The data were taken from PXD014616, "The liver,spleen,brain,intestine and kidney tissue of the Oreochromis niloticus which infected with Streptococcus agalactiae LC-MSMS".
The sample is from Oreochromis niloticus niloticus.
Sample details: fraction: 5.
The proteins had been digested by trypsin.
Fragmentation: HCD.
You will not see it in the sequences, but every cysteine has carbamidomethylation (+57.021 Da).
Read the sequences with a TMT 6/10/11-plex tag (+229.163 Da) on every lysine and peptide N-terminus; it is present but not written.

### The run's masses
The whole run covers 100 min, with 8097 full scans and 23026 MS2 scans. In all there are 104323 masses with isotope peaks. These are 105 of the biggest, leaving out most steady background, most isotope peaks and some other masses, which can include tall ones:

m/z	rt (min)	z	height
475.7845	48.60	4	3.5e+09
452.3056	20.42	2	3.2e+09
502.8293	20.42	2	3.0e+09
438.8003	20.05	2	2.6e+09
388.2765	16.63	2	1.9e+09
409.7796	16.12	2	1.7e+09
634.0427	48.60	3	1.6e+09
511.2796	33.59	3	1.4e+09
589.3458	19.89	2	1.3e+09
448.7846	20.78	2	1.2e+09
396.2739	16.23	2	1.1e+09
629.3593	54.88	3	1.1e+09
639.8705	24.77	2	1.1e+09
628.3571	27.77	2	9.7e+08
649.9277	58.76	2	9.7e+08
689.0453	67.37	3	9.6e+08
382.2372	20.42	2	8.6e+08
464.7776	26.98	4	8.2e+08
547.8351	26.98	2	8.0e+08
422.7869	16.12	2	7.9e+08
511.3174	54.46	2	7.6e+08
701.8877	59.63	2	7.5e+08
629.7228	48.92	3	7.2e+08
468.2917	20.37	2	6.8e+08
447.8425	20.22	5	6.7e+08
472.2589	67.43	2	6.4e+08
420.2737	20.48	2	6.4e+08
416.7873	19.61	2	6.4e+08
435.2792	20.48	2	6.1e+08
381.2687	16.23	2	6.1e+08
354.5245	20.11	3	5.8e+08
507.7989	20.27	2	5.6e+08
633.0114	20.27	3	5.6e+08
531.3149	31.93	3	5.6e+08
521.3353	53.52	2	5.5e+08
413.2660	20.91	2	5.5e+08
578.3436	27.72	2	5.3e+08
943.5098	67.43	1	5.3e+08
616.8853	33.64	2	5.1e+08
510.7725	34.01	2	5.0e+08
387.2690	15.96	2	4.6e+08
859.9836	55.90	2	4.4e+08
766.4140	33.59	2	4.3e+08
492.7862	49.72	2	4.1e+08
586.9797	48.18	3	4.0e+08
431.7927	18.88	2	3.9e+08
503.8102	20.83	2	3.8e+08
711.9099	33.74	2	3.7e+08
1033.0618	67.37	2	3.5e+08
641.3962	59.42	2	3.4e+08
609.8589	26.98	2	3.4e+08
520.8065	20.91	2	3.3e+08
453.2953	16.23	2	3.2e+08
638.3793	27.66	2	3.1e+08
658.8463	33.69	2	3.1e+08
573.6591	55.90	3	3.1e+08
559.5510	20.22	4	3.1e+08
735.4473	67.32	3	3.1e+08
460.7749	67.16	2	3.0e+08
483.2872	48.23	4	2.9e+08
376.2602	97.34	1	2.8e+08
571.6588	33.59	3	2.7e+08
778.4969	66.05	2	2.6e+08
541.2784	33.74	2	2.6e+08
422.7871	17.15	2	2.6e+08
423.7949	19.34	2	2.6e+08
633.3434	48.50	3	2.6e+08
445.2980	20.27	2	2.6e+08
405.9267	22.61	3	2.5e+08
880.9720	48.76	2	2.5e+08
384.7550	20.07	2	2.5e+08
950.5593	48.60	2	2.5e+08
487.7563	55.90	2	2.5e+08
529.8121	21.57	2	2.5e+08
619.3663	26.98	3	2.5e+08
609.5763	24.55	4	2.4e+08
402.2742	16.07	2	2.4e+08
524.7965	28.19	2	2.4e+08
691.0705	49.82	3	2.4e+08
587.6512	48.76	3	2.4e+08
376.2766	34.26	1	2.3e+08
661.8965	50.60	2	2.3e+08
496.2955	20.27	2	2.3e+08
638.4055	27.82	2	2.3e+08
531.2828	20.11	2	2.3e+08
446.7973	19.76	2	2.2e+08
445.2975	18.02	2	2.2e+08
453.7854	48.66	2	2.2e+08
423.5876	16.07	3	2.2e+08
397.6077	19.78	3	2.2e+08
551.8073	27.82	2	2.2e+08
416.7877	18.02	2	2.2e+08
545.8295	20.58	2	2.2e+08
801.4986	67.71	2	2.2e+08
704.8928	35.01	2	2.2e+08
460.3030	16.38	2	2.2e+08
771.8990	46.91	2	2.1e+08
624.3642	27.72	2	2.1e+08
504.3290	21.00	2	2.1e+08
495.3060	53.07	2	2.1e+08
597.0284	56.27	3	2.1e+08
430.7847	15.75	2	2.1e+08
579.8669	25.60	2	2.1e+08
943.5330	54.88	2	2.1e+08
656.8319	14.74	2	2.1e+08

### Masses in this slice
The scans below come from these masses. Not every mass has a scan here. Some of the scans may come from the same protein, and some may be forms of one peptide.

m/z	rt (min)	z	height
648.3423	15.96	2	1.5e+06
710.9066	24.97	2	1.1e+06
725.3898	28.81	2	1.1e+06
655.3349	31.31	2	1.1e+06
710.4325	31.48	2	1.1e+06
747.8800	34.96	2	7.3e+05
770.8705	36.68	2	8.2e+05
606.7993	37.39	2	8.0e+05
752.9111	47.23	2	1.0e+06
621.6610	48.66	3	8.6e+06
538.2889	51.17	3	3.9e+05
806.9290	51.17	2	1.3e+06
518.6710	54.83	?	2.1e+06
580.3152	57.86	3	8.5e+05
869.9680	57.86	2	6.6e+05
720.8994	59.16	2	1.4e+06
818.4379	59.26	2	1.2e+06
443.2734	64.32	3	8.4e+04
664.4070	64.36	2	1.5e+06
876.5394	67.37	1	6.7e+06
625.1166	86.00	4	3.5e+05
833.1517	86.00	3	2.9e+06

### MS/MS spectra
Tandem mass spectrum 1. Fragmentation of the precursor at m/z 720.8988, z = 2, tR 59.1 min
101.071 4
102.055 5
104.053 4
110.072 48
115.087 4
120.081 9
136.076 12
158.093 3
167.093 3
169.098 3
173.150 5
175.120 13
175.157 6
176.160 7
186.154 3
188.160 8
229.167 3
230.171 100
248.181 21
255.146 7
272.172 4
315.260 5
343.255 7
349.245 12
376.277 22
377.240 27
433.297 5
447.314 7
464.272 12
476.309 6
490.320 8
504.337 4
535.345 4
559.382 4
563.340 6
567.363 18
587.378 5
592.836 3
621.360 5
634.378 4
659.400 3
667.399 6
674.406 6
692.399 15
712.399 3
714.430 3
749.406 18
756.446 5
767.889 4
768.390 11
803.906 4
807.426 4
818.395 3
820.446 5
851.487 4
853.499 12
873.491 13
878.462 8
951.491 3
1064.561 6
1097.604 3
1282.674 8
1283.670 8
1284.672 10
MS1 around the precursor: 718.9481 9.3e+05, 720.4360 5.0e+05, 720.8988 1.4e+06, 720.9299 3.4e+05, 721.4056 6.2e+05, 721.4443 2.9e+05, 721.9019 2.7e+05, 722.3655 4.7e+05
Fragment annotation: 104.053 = imm. M, 120.081 = imm. F, 230.171 = whole tag, 349.245 = a1, 376.277 = y1, 377.240 = b1, 464.272 = b2, 490.320 = y2, 535.345 = a3, 563.340 = b3, 621.360 = y3, 634.378 = b4, 692.399 = y4, 749.406 = b5, 807.426 = y5, 820.446 = b6, 878.462 = y6, 951.491 = b7, 1064.561 = y8
Best hit: FSVADAMNK (0.99)

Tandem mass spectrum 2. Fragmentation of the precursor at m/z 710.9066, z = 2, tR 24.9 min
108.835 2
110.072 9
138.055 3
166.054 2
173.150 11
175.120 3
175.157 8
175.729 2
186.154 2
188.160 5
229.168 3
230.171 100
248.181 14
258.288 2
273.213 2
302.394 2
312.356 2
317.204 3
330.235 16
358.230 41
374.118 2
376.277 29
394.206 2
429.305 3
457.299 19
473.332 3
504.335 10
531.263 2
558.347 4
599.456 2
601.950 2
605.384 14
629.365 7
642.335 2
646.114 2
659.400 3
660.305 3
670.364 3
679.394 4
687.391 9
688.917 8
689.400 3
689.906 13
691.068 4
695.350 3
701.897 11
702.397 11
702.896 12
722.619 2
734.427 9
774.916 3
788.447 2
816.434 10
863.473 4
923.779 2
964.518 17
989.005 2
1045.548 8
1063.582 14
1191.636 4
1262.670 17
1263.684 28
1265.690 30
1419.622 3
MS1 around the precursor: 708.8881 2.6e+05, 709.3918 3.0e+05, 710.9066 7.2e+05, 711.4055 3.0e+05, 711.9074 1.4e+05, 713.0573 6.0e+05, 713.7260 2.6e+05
Fragment annotation: 230.171 = whole tag, 330.235 = a1, 358.230 = b1, 376.277 = y1, 429.305 = a2, 457.299 = b2, 504.335 = y2, 558.347 = b3, 605.384 = y3, 670.364 = b4-NH3, 687.391 = b4, 701.897 = p-H2O++, 702.397 = p-NH3++, 702.896 = p-NH3++ isotope, 734.427 = y4, 816.434 = b5, 863.473 = y5, 964.518 = y6, 1045.548 = b7, 1063.582 = y7
Best hit: QVTEETQK (0.99)

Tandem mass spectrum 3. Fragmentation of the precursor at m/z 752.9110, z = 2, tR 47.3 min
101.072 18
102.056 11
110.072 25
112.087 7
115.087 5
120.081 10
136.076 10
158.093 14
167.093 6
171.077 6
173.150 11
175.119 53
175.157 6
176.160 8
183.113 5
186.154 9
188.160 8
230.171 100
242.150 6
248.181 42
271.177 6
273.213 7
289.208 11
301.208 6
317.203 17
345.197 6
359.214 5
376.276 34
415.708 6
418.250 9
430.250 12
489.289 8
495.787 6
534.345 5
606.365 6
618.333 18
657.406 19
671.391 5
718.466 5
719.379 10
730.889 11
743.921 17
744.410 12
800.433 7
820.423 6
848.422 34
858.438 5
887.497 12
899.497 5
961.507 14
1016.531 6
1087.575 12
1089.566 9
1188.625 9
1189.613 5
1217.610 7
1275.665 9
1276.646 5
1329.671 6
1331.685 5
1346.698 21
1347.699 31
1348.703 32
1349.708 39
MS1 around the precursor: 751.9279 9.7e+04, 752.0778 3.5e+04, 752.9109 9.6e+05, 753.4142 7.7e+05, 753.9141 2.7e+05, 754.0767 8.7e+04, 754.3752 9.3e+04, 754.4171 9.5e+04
Fragment annotation: 101.072 = imm. Q, 102.056 = imm. E, 112.087 = imm. R-NH3, 158.093 = y1-NH3, 175.119 = y1, 230.171 = whole tag, 271.177 = y2-NH3, 289.208 = a1, 317.203 = b1, 418.250 = b2, 489.289 = b3, 618.333 = b4, 657.406 = y5, 719.379 = b5, 820.423 = a6, 848.422 = b6, 887.497 = y7, 961.507 = b7, 1016.531 = y8, 1087.575 = y9, 1089.566 = b8, 1188.625 = y10
Best hit: STAETELQQLR (0.99)

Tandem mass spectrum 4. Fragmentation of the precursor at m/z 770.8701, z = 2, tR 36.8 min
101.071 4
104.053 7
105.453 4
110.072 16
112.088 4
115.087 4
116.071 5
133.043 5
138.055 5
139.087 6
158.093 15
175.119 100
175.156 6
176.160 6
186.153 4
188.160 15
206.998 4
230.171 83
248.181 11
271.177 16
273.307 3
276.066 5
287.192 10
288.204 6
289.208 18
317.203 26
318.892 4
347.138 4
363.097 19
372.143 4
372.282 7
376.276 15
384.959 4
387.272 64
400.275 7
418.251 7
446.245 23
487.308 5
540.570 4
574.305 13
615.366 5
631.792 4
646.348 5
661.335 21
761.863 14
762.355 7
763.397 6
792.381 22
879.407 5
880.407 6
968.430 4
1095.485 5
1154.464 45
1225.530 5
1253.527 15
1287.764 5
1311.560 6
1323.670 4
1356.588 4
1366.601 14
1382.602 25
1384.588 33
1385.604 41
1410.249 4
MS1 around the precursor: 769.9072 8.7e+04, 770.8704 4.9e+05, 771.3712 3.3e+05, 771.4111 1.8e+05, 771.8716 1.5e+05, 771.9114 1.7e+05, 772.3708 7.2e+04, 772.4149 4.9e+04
Fragment annotation: 101.071 = imm. Q, 104.053 = imm. M, 112.088 = imm. R-NH3, 133.043 = imm. C(cam), 158.093 = y1-NH3, 175.119 = y1, 230.171 = whole tag, 271.177 = y2-NH3, 276.066 = internal CD, 288.204 = y2, 289.208 = a1, 317.203 = b1, 347.138 = internal QSM, 363.097 = internal SCD, 387.272 = y3, 418.251 = a2, 446.245 = b2, 574.305 = b3, 661.335 = b4, 761.863 = p-H2O++, 762.355 = p-NH3++, 792.381 = b5, 879.407 = b6, 880.407 = y7, 1095.485 = y9, 1154.464 = b8, 1253.527 = b9, 1366.601 = b10
Best hit: SEQSMSCDVIR (0.99)

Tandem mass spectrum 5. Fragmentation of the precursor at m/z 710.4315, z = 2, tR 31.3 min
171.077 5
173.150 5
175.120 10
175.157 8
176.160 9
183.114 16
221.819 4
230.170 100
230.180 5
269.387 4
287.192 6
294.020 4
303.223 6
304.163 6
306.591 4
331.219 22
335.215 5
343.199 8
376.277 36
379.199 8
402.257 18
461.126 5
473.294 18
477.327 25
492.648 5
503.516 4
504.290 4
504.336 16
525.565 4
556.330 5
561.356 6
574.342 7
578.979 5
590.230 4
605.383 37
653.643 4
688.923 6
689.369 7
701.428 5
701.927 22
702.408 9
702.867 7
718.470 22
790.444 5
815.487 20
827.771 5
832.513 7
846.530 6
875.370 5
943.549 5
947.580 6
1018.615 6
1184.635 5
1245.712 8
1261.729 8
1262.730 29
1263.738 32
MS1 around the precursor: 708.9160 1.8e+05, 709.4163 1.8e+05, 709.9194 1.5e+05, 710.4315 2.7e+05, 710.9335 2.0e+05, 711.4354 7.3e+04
Fragment annotation: 230.170 = whole tag, 303.223 = a1, 331.219 = b1, 343.199 = internal TQL, 376.277 = y1, 402.257 = b2, 473.294 = b3, 477.327 = y2, 556.330 = b4-H2O, 574.342 = b4, 605.383 = y3, 701.428 = p-H2O++, 701.927 = p-NH3++, 702.408 = b5, 718.470 = y4, 815.487 = b6, 846.530 = y5, 943.549 = b7, 947.580 = y6, 1018.615 = y7
Best hit: TAATQLQTK (0.99)

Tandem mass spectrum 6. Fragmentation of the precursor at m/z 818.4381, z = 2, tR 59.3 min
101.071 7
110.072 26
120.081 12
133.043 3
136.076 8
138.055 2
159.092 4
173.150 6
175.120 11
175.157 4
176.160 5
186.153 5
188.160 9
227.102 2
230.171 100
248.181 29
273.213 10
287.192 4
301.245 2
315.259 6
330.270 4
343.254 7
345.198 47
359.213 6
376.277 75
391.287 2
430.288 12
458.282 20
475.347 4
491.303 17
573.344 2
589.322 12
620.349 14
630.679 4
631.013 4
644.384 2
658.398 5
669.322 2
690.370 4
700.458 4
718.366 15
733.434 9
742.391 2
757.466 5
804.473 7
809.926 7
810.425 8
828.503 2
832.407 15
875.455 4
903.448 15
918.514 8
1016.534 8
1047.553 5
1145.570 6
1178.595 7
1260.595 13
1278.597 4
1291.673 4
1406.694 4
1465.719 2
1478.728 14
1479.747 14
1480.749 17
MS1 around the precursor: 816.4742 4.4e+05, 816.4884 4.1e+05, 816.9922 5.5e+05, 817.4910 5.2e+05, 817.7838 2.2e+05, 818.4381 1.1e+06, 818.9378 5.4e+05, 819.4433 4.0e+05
Fragment annotation: 230.171 = whole tag, 345.198 = b1, 376.277 = y1, 430.288 = a2, 458.282 = b2, 491.303 = y2, 589.322 = b3, 620.349 = y3, 690.370 = a4, 718.366 = b4, 733.434 = y4, 804.473 = y5, 809.926 = p-NH3++, 810.425 = p-NH3++ isotope, 832.407 = b5, 875.455 = a6, 903.448 = b6, 918.514 = y6, 1016.534 = b7, 1047.553 = y7, 1145.570 = b8, 1178.595 = y8, 1260.595 = b9, 1291.673 = y9
Best hit: DIMENAIEDK (0.99)

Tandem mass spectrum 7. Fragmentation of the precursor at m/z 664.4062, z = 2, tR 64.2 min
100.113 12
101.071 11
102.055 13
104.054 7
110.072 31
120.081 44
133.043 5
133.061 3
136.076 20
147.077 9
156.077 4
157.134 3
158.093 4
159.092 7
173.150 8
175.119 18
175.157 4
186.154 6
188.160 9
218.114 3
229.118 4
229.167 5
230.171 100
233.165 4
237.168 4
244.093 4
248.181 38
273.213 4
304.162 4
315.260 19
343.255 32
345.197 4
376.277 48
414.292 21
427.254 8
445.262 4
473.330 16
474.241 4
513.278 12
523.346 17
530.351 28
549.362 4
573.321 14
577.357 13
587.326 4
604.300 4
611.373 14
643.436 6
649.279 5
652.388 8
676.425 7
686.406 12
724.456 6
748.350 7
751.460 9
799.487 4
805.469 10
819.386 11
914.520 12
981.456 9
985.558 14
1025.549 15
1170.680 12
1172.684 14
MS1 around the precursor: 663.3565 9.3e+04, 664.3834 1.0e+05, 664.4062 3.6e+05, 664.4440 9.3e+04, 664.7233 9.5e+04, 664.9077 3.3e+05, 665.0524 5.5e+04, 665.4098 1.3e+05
Fragment annotation: 102.055 = imm. E, 120.081 = imm. F, 136.076 = imm. Y, 230.171 = whole tag, 315.260 = a1, 343.255 = b1, 376.277 = y1, 414.292 = b2, 523.346 = y2, 549.362 = a3, 577.357 = b3, 652.388 = y3, 676.425 = b4, 751.460 = y4, 805.469 = b5, 914.520 = y5, 985.558 = y6
Best hit: IAYVEFK (0.99)

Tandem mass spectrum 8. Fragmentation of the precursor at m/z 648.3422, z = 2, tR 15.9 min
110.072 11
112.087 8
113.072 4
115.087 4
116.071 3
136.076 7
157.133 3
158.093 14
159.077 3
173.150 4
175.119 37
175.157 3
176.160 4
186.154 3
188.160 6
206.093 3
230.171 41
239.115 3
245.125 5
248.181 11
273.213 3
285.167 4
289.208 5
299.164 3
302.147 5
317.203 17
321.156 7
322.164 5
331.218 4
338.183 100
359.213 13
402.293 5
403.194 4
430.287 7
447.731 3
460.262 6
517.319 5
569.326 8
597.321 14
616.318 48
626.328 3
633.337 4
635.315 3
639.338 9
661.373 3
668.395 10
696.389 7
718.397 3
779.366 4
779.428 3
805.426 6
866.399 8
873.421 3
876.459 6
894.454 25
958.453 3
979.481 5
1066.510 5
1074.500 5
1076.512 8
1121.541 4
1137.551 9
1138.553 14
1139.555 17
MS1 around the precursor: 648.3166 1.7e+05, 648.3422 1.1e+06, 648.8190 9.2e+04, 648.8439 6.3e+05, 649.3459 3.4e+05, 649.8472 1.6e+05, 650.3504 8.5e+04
Fragment annotation: 112.087 = imm. R-NH3, 158.093 = y1-NH3, 175.119 = y1, 230.171 = whole tag, 245.125 = y2-NH3, 289.208 = a1, 302.147 = y3-NH3, 317.203 = b1, 402.293 = a2, 403.194 = y4-NH3, 430.287 = b2, 517.319 = b3, 635.315 = y7, 639.338 = p-H2O++, 661.373 = b5, 718.397 = b6, 779.366 = y9, 805.426 = b7, 866.399 = y10, 876.459 = b8, 979.481 = y11
Best hit: SISGSGSATGSR (0.99)

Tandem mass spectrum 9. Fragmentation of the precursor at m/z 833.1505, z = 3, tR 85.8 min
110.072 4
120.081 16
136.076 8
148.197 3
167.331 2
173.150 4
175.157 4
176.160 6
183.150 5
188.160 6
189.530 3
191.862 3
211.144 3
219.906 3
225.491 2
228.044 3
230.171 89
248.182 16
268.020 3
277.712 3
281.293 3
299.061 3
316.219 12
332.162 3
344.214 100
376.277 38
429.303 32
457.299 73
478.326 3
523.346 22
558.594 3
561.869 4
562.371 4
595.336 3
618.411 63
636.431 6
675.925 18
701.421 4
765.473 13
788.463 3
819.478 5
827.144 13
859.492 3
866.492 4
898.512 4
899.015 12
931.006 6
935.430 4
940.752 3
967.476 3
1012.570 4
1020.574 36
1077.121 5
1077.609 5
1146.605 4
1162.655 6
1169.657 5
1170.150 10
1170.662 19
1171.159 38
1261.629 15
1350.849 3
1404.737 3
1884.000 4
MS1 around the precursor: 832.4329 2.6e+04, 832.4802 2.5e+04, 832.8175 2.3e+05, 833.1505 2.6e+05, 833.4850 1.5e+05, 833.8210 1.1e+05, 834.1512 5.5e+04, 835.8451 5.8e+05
Fragment annotation: 120.081 = imm. F, 183.150 = internal LP-CO, 211.144 = internal LP, 230.171 = whole tag, 316.219 = a1, 332.162 = internal PFS, 344.214 = b1, 376.277 = y1, 429.303 = a2, 457.299 = b2, 523.346 = y2, 561.869 = y5++, 562.371 = y5++ isotope, 618.411 = y6++, 636.431 = y3, 675.925 = y7++, 701.421 = b4, 765.473 = y4, 819.478 = y10++, 827.144 = p-NH3+++, 859.492 = b6, 866.492 = b12++, 898.512 = y12++, 899.015 = y12++ isotope, 931.006 = b13++, 1020.574 = y14++, 1077.121 = y15++, 1146.605 = b9, 1261.629 = b10, 1350.849 = y7
Best hit: NLPFSATADDLKEIFK with an M+1 precursor (0.99)

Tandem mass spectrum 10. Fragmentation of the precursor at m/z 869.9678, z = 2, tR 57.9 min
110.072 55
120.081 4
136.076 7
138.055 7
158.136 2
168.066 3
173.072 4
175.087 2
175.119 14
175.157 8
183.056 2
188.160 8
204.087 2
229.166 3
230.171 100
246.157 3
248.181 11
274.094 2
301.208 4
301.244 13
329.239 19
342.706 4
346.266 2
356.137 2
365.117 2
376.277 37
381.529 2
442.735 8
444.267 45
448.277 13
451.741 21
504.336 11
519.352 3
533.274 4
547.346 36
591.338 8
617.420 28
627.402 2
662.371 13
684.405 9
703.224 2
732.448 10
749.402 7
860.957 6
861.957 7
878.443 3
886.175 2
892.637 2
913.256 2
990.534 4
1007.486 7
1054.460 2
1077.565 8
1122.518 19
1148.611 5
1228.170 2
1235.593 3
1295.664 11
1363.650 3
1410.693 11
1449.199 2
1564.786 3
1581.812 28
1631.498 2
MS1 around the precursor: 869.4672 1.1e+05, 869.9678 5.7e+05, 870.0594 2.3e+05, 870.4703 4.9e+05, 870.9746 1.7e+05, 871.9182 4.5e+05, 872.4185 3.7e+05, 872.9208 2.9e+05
Fragment annotation: 120.081 = imm. F, 230.171 = whole tag, 301.244 = a1, 329.239 = b1, 376.277 = y1, 444.267 = b2, 504.336 = y2, 591.338 = b3, 617.420 = y3, 662.371 = b4, 732.448 = y4, 749.402 = b5, 860.957 = p-H2O++, 878.443 = b6, 990.534 = y6, 1007.486 = b7, 1077.565 = y7, 1122.518 = b8, 1148.611 = y8, 1235.593 = b9, 1295.664 = y9, 1363.650 = b10, 1410.693 = y10
Best hit: VDFASEEDLQK (0.99)

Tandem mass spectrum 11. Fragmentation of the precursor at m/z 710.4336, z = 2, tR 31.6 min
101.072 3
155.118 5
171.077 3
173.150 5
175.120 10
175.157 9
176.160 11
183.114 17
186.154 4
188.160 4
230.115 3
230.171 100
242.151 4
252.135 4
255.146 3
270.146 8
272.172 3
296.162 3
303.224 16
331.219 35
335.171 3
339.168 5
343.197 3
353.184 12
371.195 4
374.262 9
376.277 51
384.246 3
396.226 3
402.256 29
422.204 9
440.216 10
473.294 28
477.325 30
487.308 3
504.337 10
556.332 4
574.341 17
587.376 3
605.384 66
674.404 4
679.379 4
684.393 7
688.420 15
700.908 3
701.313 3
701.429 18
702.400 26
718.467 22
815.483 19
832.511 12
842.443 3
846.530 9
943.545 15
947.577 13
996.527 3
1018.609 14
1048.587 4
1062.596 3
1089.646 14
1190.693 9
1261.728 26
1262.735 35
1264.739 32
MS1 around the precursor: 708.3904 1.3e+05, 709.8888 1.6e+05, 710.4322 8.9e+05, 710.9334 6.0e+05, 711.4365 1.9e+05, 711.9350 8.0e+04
Same precursor as scan 5 and at about the same time. Shared peaks include scan 5's b7, y1, y2, y3, y4, y5, y6 and y7.
Fragment annotation: 101.072 = imm. Q, 230.115 = internal TQ, 230.171 = whole tag, 242.151 = internal QL, 303.224 = a1, 331.219 = b1, 343.197 = internal TQL, 374.262 = a2, 376.277 = y1, 384.246 = b2-H2O, 402.256 = b2, 473.294 = b3, 477.325 = y2, 556.332 = b4-H2O, 574.341 = b4, 587.376 = y3-H2O, 605.384 = y3, 674.404 = a5, 684.393 = b5-H2O, 701.429 = p-H2O++, 702.400 = b5, 718.467 = y4, 815.483 = b6, 846.530 = y5, 943.545 = b7, 947.577 = y6, 1018.609 = y7, 1089.646 = y8
Best hit: TAATQLQTK (0.99)

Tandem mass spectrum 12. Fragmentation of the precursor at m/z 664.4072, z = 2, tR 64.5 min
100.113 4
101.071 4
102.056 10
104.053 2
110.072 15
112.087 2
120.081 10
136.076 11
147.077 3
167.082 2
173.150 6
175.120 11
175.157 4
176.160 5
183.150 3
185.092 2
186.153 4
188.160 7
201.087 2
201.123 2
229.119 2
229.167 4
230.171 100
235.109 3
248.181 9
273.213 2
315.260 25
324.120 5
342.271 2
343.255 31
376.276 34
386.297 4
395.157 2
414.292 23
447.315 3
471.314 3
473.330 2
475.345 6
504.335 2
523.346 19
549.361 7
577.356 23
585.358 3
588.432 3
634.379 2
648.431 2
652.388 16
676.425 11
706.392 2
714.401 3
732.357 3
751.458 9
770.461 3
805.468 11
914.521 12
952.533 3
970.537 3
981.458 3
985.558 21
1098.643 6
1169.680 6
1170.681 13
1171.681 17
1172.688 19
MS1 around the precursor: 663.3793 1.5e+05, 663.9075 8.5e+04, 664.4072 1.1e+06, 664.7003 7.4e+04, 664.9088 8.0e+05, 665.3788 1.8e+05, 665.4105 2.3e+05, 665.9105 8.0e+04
The same precursor as scan 7 and at about the same time. The peaks in common include that scan's b4, b5, y1, y2, y3, y4, y5 and y6.
Fragment annotation: 102.056 = imm. E, 120.081 = imm. F, 136.076 = imm. Y, 201.123 = internal VE-CO, 229.119 = internal VE, 230.171 = whole tag, 235.109 = internal AY, 315.260 = a1, 343.255 = b1, 376.276 = y1, 386.297 = a2, 414.292 = b2, 523.346 = y2, 549.361 = a3, 577.356 = b3, 634.379 = y3-H2O, 648.431 = a4, 652.388 = y3, 676.425 = b4, 751.458 = y4, 805.468 = b5, 914.521 = y5, 952.533 = b6, 985.558 = y6
Best hit: IAYVEFK (0.99)

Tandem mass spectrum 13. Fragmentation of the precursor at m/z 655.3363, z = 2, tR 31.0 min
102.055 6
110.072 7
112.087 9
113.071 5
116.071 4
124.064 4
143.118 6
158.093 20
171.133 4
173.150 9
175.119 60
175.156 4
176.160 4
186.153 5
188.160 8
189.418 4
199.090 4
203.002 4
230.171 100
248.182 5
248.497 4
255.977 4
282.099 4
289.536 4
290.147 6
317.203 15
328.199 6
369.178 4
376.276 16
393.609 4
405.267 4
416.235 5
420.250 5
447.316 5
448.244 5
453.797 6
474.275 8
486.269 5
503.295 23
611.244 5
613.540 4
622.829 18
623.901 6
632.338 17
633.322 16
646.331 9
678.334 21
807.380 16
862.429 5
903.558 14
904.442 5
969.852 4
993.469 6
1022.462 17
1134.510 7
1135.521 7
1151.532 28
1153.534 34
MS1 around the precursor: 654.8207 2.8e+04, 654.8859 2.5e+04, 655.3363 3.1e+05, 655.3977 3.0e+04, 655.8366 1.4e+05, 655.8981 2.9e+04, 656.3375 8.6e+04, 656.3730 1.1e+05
Fragment annotation: 102.055 = imm. E, 112.087 = imm. R-NH3, 158.093 = y1-NH3, 175.119 = y1, 230.171 = whole tag, 317.203 = b1, 328.199 = y3-NH3, 420.250 = a2, 448.244 = b2, 486.269 = y5-NH3, 503.295 = y5, 632.338 = y6, 646.331 = p-H2O++, 678.334 = b4, 807.380 = b5, 862.429 = y8, 993.469 = y9, 1022.462 = b8
Best hit: SMTEEGTGLR (0.99)

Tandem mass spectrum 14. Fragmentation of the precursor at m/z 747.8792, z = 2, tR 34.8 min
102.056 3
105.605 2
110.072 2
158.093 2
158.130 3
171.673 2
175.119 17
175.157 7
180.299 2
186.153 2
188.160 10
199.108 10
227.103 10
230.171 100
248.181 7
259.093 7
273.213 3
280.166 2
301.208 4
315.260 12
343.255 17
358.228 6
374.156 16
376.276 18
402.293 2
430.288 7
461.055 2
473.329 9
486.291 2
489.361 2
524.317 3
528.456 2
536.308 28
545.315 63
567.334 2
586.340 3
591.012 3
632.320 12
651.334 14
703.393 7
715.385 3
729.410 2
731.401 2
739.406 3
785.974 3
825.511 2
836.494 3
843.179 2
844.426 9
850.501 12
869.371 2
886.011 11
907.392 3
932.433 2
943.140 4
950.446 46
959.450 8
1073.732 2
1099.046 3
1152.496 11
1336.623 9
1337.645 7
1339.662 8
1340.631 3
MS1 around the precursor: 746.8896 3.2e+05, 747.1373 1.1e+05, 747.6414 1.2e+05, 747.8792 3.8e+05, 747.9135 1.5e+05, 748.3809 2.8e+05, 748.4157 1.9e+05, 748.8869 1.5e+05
Fragment annotation: 230.171 = whole tag, 315.260 = a1, 343.255 = b1, 376.276 = y1, 402.293 = a2, 430.288 = b2, 536.308 = y2, 545.315 = b3, 651.334 = y3, 844.426 = b6, 932.433 = y6-H2O, 950.446 = y6, 959.450 = b7, 1152.496 = y8
Best hit: LSDPSDDCK (0.99)

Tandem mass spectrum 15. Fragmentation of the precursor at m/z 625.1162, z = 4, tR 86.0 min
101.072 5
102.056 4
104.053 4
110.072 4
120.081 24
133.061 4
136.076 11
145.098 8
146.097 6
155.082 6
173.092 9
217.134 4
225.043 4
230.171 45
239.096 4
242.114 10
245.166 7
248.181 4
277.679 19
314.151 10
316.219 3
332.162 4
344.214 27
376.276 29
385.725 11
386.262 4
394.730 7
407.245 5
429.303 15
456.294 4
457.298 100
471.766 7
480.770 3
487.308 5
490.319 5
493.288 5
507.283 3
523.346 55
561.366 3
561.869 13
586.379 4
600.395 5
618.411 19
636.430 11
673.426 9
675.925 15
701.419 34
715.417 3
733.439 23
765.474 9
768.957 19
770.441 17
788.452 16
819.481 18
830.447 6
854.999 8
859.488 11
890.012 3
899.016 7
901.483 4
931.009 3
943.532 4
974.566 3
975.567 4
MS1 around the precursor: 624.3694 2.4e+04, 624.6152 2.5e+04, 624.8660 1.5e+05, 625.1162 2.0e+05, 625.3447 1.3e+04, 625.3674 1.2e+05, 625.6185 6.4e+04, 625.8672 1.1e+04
Fragment annotation: 102.056 = imm. E, 120.081 = imm. F, 145.098 = internal AT-CO, 155.082 = internal AT-H2O, 173.092 = internal AT, 230.171 = whole tag, 314.151 = internal PFS-H2O, 316.219 = a1, 332.162 = internal PFS, 344.214 = b1, 376.276 = y1, 429.303 = a2, 457.298 = b2, 487.308 = internal KE, 523.346 = y2, 561.869 = y5++, 586.379 = internal DLK, 600.395 = internal LKE, 618.411 = y6++, 636.430 = y3, 673.426 = a4, 675.925 = y7++, 701.419 = b4, 715.417 = internal DLKE, 733.439 = y8++, 765.474 = y4, 768.957 = y9++, 770.441 = b5-H2O, 788.452 = b5, 819.481 = y10++, 854.999 = y11++, 859.488 = b6, 931.009 = b13++
Best hit: NLPFSATADDLKEIFK with an M+1 precursor (0.99)

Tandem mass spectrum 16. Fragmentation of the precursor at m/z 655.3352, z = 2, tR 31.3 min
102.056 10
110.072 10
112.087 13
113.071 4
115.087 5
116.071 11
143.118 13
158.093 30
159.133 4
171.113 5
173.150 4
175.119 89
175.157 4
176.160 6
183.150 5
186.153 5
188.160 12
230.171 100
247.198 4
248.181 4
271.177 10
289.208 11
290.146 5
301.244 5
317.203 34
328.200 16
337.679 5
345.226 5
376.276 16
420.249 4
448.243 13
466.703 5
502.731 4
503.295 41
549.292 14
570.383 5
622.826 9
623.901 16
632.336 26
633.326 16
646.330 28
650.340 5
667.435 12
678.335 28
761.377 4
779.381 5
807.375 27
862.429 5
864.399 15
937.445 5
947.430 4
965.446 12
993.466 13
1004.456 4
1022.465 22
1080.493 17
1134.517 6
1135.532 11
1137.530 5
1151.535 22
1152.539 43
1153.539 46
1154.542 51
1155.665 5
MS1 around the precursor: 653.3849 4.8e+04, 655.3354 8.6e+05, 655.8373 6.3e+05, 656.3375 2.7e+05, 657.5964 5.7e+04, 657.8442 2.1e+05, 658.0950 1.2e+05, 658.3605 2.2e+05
Same precursor as scan 13 and at about the same time. Recurring here: that scan's b4, b5, b8, y1, y5, y6, y8 and y9.
Fragment annotation: 102.056 = imm. E, 112.087 = imm. R-NH3, 143.118 = internal GL-CO, 158.093 = y1-NH3, 171.113 = internal GL, 175.119 = y1, 230.171 = whole tag, 271.177 = y2-NH3, 289.208 = a1, 317.203 = b1, 328.200 = y3-NH3, 345.226 = y3, 420.249 = a2, 448.243 = b2, 503.295 = y5, 549.292 = b3, 632.336 = y6, 646.330 = p-H2O++, 650.340 = a4, 678.335 = b4, 761.377 = y7, 779.381 = a5, 807.375 = b5, 862.429 = y8, 864.399 = b6, 937.445 = a7, 947.430 = b7-H2O, 965.446 = b7, 993.466 = y9, 1004.456 = b8-H2O, 1022.465 = b8
Best hit: SMTEEGTGLR (0.99)

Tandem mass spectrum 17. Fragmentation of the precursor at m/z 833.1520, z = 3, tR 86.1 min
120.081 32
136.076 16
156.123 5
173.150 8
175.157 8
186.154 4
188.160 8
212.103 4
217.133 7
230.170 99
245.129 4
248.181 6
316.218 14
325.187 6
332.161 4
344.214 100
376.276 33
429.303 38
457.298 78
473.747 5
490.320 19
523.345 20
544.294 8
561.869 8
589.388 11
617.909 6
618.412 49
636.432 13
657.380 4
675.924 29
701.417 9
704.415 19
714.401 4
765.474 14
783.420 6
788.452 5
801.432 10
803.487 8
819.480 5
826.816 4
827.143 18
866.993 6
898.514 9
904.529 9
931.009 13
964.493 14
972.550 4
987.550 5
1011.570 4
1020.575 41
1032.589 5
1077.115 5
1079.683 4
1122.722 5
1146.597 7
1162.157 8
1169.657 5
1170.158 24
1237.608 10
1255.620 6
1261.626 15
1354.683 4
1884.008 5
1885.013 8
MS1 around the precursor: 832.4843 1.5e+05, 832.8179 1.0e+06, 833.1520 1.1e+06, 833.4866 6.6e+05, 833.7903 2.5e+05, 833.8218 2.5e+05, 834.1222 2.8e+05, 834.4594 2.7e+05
Fragment annotation: 120.081 = imm. F, 217.133 = internal PF-CO, 230.170 = whole tag, 245.129 = internal PF, 316.218 = a1, 332.161 = internal PFS, 344.214 = b1, 376.276 = y1, 429.303 = a2, 457.298 = b2, 523.345 = y2, 561.869 = y5++, 618.412 = y6++, 636.432 = y3, 675.924 = y7++, 701.417 = b4, 765.474 = y4, 788.452 = b5, 819.480 = y10++, 826.816 = p-H2O+++, 827.143 = p-NH3+++, 898.514 = y12++, 931.009 = b13++, 987.550 = b14++, 1011.570 = y14-H2O++, 1020.575 = y14++, 1077.115 = y15++, 1122.722 = y5, 1146.597 = b9, 1261.626 = b10
Best hit: NLPFSATADDLKEIFK with an M+1 precursor (0.99)

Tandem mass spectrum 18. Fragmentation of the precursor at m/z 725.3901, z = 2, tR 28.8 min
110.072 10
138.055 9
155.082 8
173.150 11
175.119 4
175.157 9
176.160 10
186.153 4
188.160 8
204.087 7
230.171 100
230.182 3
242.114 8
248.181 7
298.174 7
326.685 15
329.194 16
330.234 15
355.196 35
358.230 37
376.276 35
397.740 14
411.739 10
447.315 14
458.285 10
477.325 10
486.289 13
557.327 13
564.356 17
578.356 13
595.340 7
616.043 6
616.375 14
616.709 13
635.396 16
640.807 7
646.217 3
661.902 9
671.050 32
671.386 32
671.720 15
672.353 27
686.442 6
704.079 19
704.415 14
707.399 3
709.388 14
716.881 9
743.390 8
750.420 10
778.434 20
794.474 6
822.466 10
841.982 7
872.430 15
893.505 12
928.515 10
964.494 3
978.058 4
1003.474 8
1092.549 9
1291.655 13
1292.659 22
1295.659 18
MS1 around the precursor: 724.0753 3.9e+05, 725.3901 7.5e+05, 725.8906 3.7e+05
Fragment annotation: 230.171 = whole tag, 330.234 = a1, 358.230 = b1, 376.276 = y1, 447.315 = y2, 486.289 = b2, 557.327 = b3, 578.356 = y3, 672.353 = b4, 707.399 = y4, 716.881 = p-NH3++, 743.390 = b5, 778.434 = y5, 872.430 = b6, 964.494 = y7, 1003.474 = b7, 1092.549 = y8
Best hit: QQADAEMAK (0.90)

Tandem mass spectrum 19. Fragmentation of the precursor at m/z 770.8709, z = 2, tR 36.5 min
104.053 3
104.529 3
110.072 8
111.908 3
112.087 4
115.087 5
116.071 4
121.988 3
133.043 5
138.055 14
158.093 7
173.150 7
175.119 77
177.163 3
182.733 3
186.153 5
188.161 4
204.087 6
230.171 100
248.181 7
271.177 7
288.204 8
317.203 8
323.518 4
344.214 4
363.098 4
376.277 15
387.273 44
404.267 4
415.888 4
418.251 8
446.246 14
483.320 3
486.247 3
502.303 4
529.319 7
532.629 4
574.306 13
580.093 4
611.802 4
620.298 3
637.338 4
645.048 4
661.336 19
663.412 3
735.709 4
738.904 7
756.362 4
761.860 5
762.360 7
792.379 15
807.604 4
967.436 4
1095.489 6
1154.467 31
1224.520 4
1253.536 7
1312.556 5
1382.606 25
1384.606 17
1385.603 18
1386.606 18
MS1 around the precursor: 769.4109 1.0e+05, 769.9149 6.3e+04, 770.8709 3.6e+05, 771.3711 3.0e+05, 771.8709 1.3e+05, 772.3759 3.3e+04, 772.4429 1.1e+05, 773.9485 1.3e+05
Same precursor as scan 4 and at about the same time. Recurring here: scan 4's b4, b5, b8, b9, y1, y2, y3 and y9.
Fragment annotation: 104.053 = imm. M, 112.087 = imm. R-NH3, 133.043 = imm. C(cam), 158.093 = y1-NH3, 175.119 = y1, 230.171 = whole tag, 271.177 = y2-NH3, 288.204 = y2, 317.203 = b1, 363.098 = internal SCD, 387.273 = y3, 418.251 = a2, 446.246 = b2, 502.303 = y4, 574.306 = b3, 661.336 = b4, 761.860 = p-H2O++, 762.360 = p-NH3++, 792.379 = b5, 967.436 = y8, 1095.489 = y9, 1154.467 = b8, 1253.536 = b9
Best hit: SEQSMSCDVIR (0.99)

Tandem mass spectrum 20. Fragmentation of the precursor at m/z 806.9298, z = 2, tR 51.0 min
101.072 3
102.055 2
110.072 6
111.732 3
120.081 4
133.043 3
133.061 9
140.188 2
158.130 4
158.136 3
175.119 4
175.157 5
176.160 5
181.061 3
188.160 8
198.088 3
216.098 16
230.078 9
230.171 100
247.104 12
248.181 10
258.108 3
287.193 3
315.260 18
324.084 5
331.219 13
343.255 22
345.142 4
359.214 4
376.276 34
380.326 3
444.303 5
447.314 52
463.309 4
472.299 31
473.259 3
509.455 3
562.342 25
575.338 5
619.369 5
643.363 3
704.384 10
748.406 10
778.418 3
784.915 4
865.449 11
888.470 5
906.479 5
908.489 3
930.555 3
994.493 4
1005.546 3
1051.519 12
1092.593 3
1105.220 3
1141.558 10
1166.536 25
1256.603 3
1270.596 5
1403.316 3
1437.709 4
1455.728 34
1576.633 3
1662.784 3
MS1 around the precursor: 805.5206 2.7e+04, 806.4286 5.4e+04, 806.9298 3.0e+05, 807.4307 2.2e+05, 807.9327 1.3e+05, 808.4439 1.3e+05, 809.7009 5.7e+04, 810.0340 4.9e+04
Fragment annotation: 102.055 = imm. E, 120.081 = imm. F, 230.171 = whole tag, 315.260 = a1, 343.255 = b1, 376.276 = y1, 444.303 = a2, 447.314 = y2, 472.299 = b2, 562.342 = y3, 619.369 = b3, 748.406 = b4, 778.418 = y5, 865.449 = y6, 994.493 = y7, 1051.519 = b7, 1141.558 = y8, 1166.536 = b8, 1270.596 = y9
Best hit: LEFESTDDAK (0.99)

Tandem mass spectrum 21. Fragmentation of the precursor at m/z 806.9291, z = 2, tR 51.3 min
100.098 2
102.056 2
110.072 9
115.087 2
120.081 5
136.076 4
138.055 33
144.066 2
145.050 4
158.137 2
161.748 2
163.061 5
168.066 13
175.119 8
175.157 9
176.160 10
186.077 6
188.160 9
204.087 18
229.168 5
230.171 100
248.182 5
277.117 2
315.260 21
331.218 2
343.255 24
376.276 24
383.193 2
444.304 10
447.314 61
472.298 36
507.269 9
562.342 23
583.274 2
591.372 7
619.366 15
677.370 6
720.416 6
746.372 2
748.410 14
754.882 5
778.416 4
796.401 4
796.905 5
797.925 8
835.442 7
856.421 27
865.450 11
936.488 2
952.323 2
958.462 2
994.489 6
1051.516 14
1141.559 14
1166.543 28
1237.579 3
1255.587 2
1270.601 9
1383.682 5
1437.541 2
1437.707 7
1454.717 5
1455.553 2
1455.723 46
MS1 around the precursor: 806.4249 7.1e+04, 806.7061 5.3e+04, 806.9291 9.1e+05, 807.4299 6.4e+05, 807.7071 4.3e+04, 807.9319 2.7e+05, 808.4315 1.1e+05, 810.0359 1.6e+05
Same precursor as scan 20 and at about the same time. Shared peaks include that scan's y1, y2, y3, y5, y6, y7, y8 and y9.
Fragment annotation: 102.056 = imm. E, 120.081 = imm. F, 230.171 = whole tag, 277.117 = internal EF, 315.260 = a1, 343.255 = b1, 376.276 = y1, 444.304 = a2, 447.314 = y2, 472.298 = b2, 562.342 = y3, 591.372 = a3, 619.366 = b3, 677.370 = y4, 720.416 = a4, 748.410 = b4, 778.416 = y5, 797.925 = p-H2O++, 835.442 = b5, 865.450 = y6, 936.488 = b6, 994.489 = y7, 1051.516 = b7, 1141.559 = y8, 1166.543 = b8, 1237.579 = b9, 1270.601 = y9
Best hit: LEFESTDDAK (0.99)

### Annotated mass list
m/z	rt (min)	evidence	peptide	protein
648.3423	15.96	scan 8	SISGSGSATGSR	pleca
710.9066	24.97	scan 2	QVTEETQK	pleca
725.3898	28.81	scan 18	QQADAEMAK	pleca
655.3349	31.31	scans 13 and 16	SMTEEGTGLR	pleca
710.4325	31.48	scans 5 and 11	TAATQLQTK	pleca
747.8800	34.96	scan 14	LSDPSDDCK	pleca
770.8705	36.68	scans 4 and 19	SEQSMSCDVIR	pleca
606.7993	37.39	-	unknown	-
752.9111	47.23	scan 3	STAETELQQLR	pleca
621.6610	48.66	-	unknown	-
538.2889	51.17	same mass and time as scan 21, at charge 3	LEFESTDDAK	ncl
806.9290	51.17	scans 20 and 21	LEFESTDDAK	ncl
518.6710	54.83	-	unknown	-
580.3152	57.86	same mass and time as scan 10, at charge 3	VDFASEEDLQK	ncl
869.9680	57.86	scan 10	VDFASEEDLQK	ncl
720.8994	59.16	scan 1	FSVADAMNK	pleca
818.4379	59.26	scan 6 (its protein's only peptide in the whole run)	DIMENAIEDK	STXBP2 (rests on one peptide)
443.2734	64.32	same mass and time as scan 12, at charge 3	IAYVEFK	ncl
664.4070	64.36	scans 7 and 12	IAYVEFK	ncl
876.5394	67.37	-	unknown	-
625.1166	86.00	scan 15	NLPFSATADDLKEIFK with an M+1 precursor	ncl
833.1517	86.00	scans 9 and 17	NLPFSATADDLKEIFK with an M+1 precursor	ncl

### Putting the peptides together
- Scans 1, 2, 3, 4, 5, 8, 11, 13, 14, 16, 18 and 19: 9 peptides of Plectin (pleca, A0A669DQE3). These scans cover residues 1940-1950, 1973-1980, 2044-2052, 2623-2631, 3314-3322, 4103-4113, 4799-4807, 4922-4931 and 4948-4959 of its 5000 residues.
- Scans 7, 9, 10, 12, 15, 17, 20 and 21: 4 peptides of Nucleolin (ncl, I3K3Q2). These scans cover residues 330-340, 381-396, 414-420 and 506-515 of its 703 residues.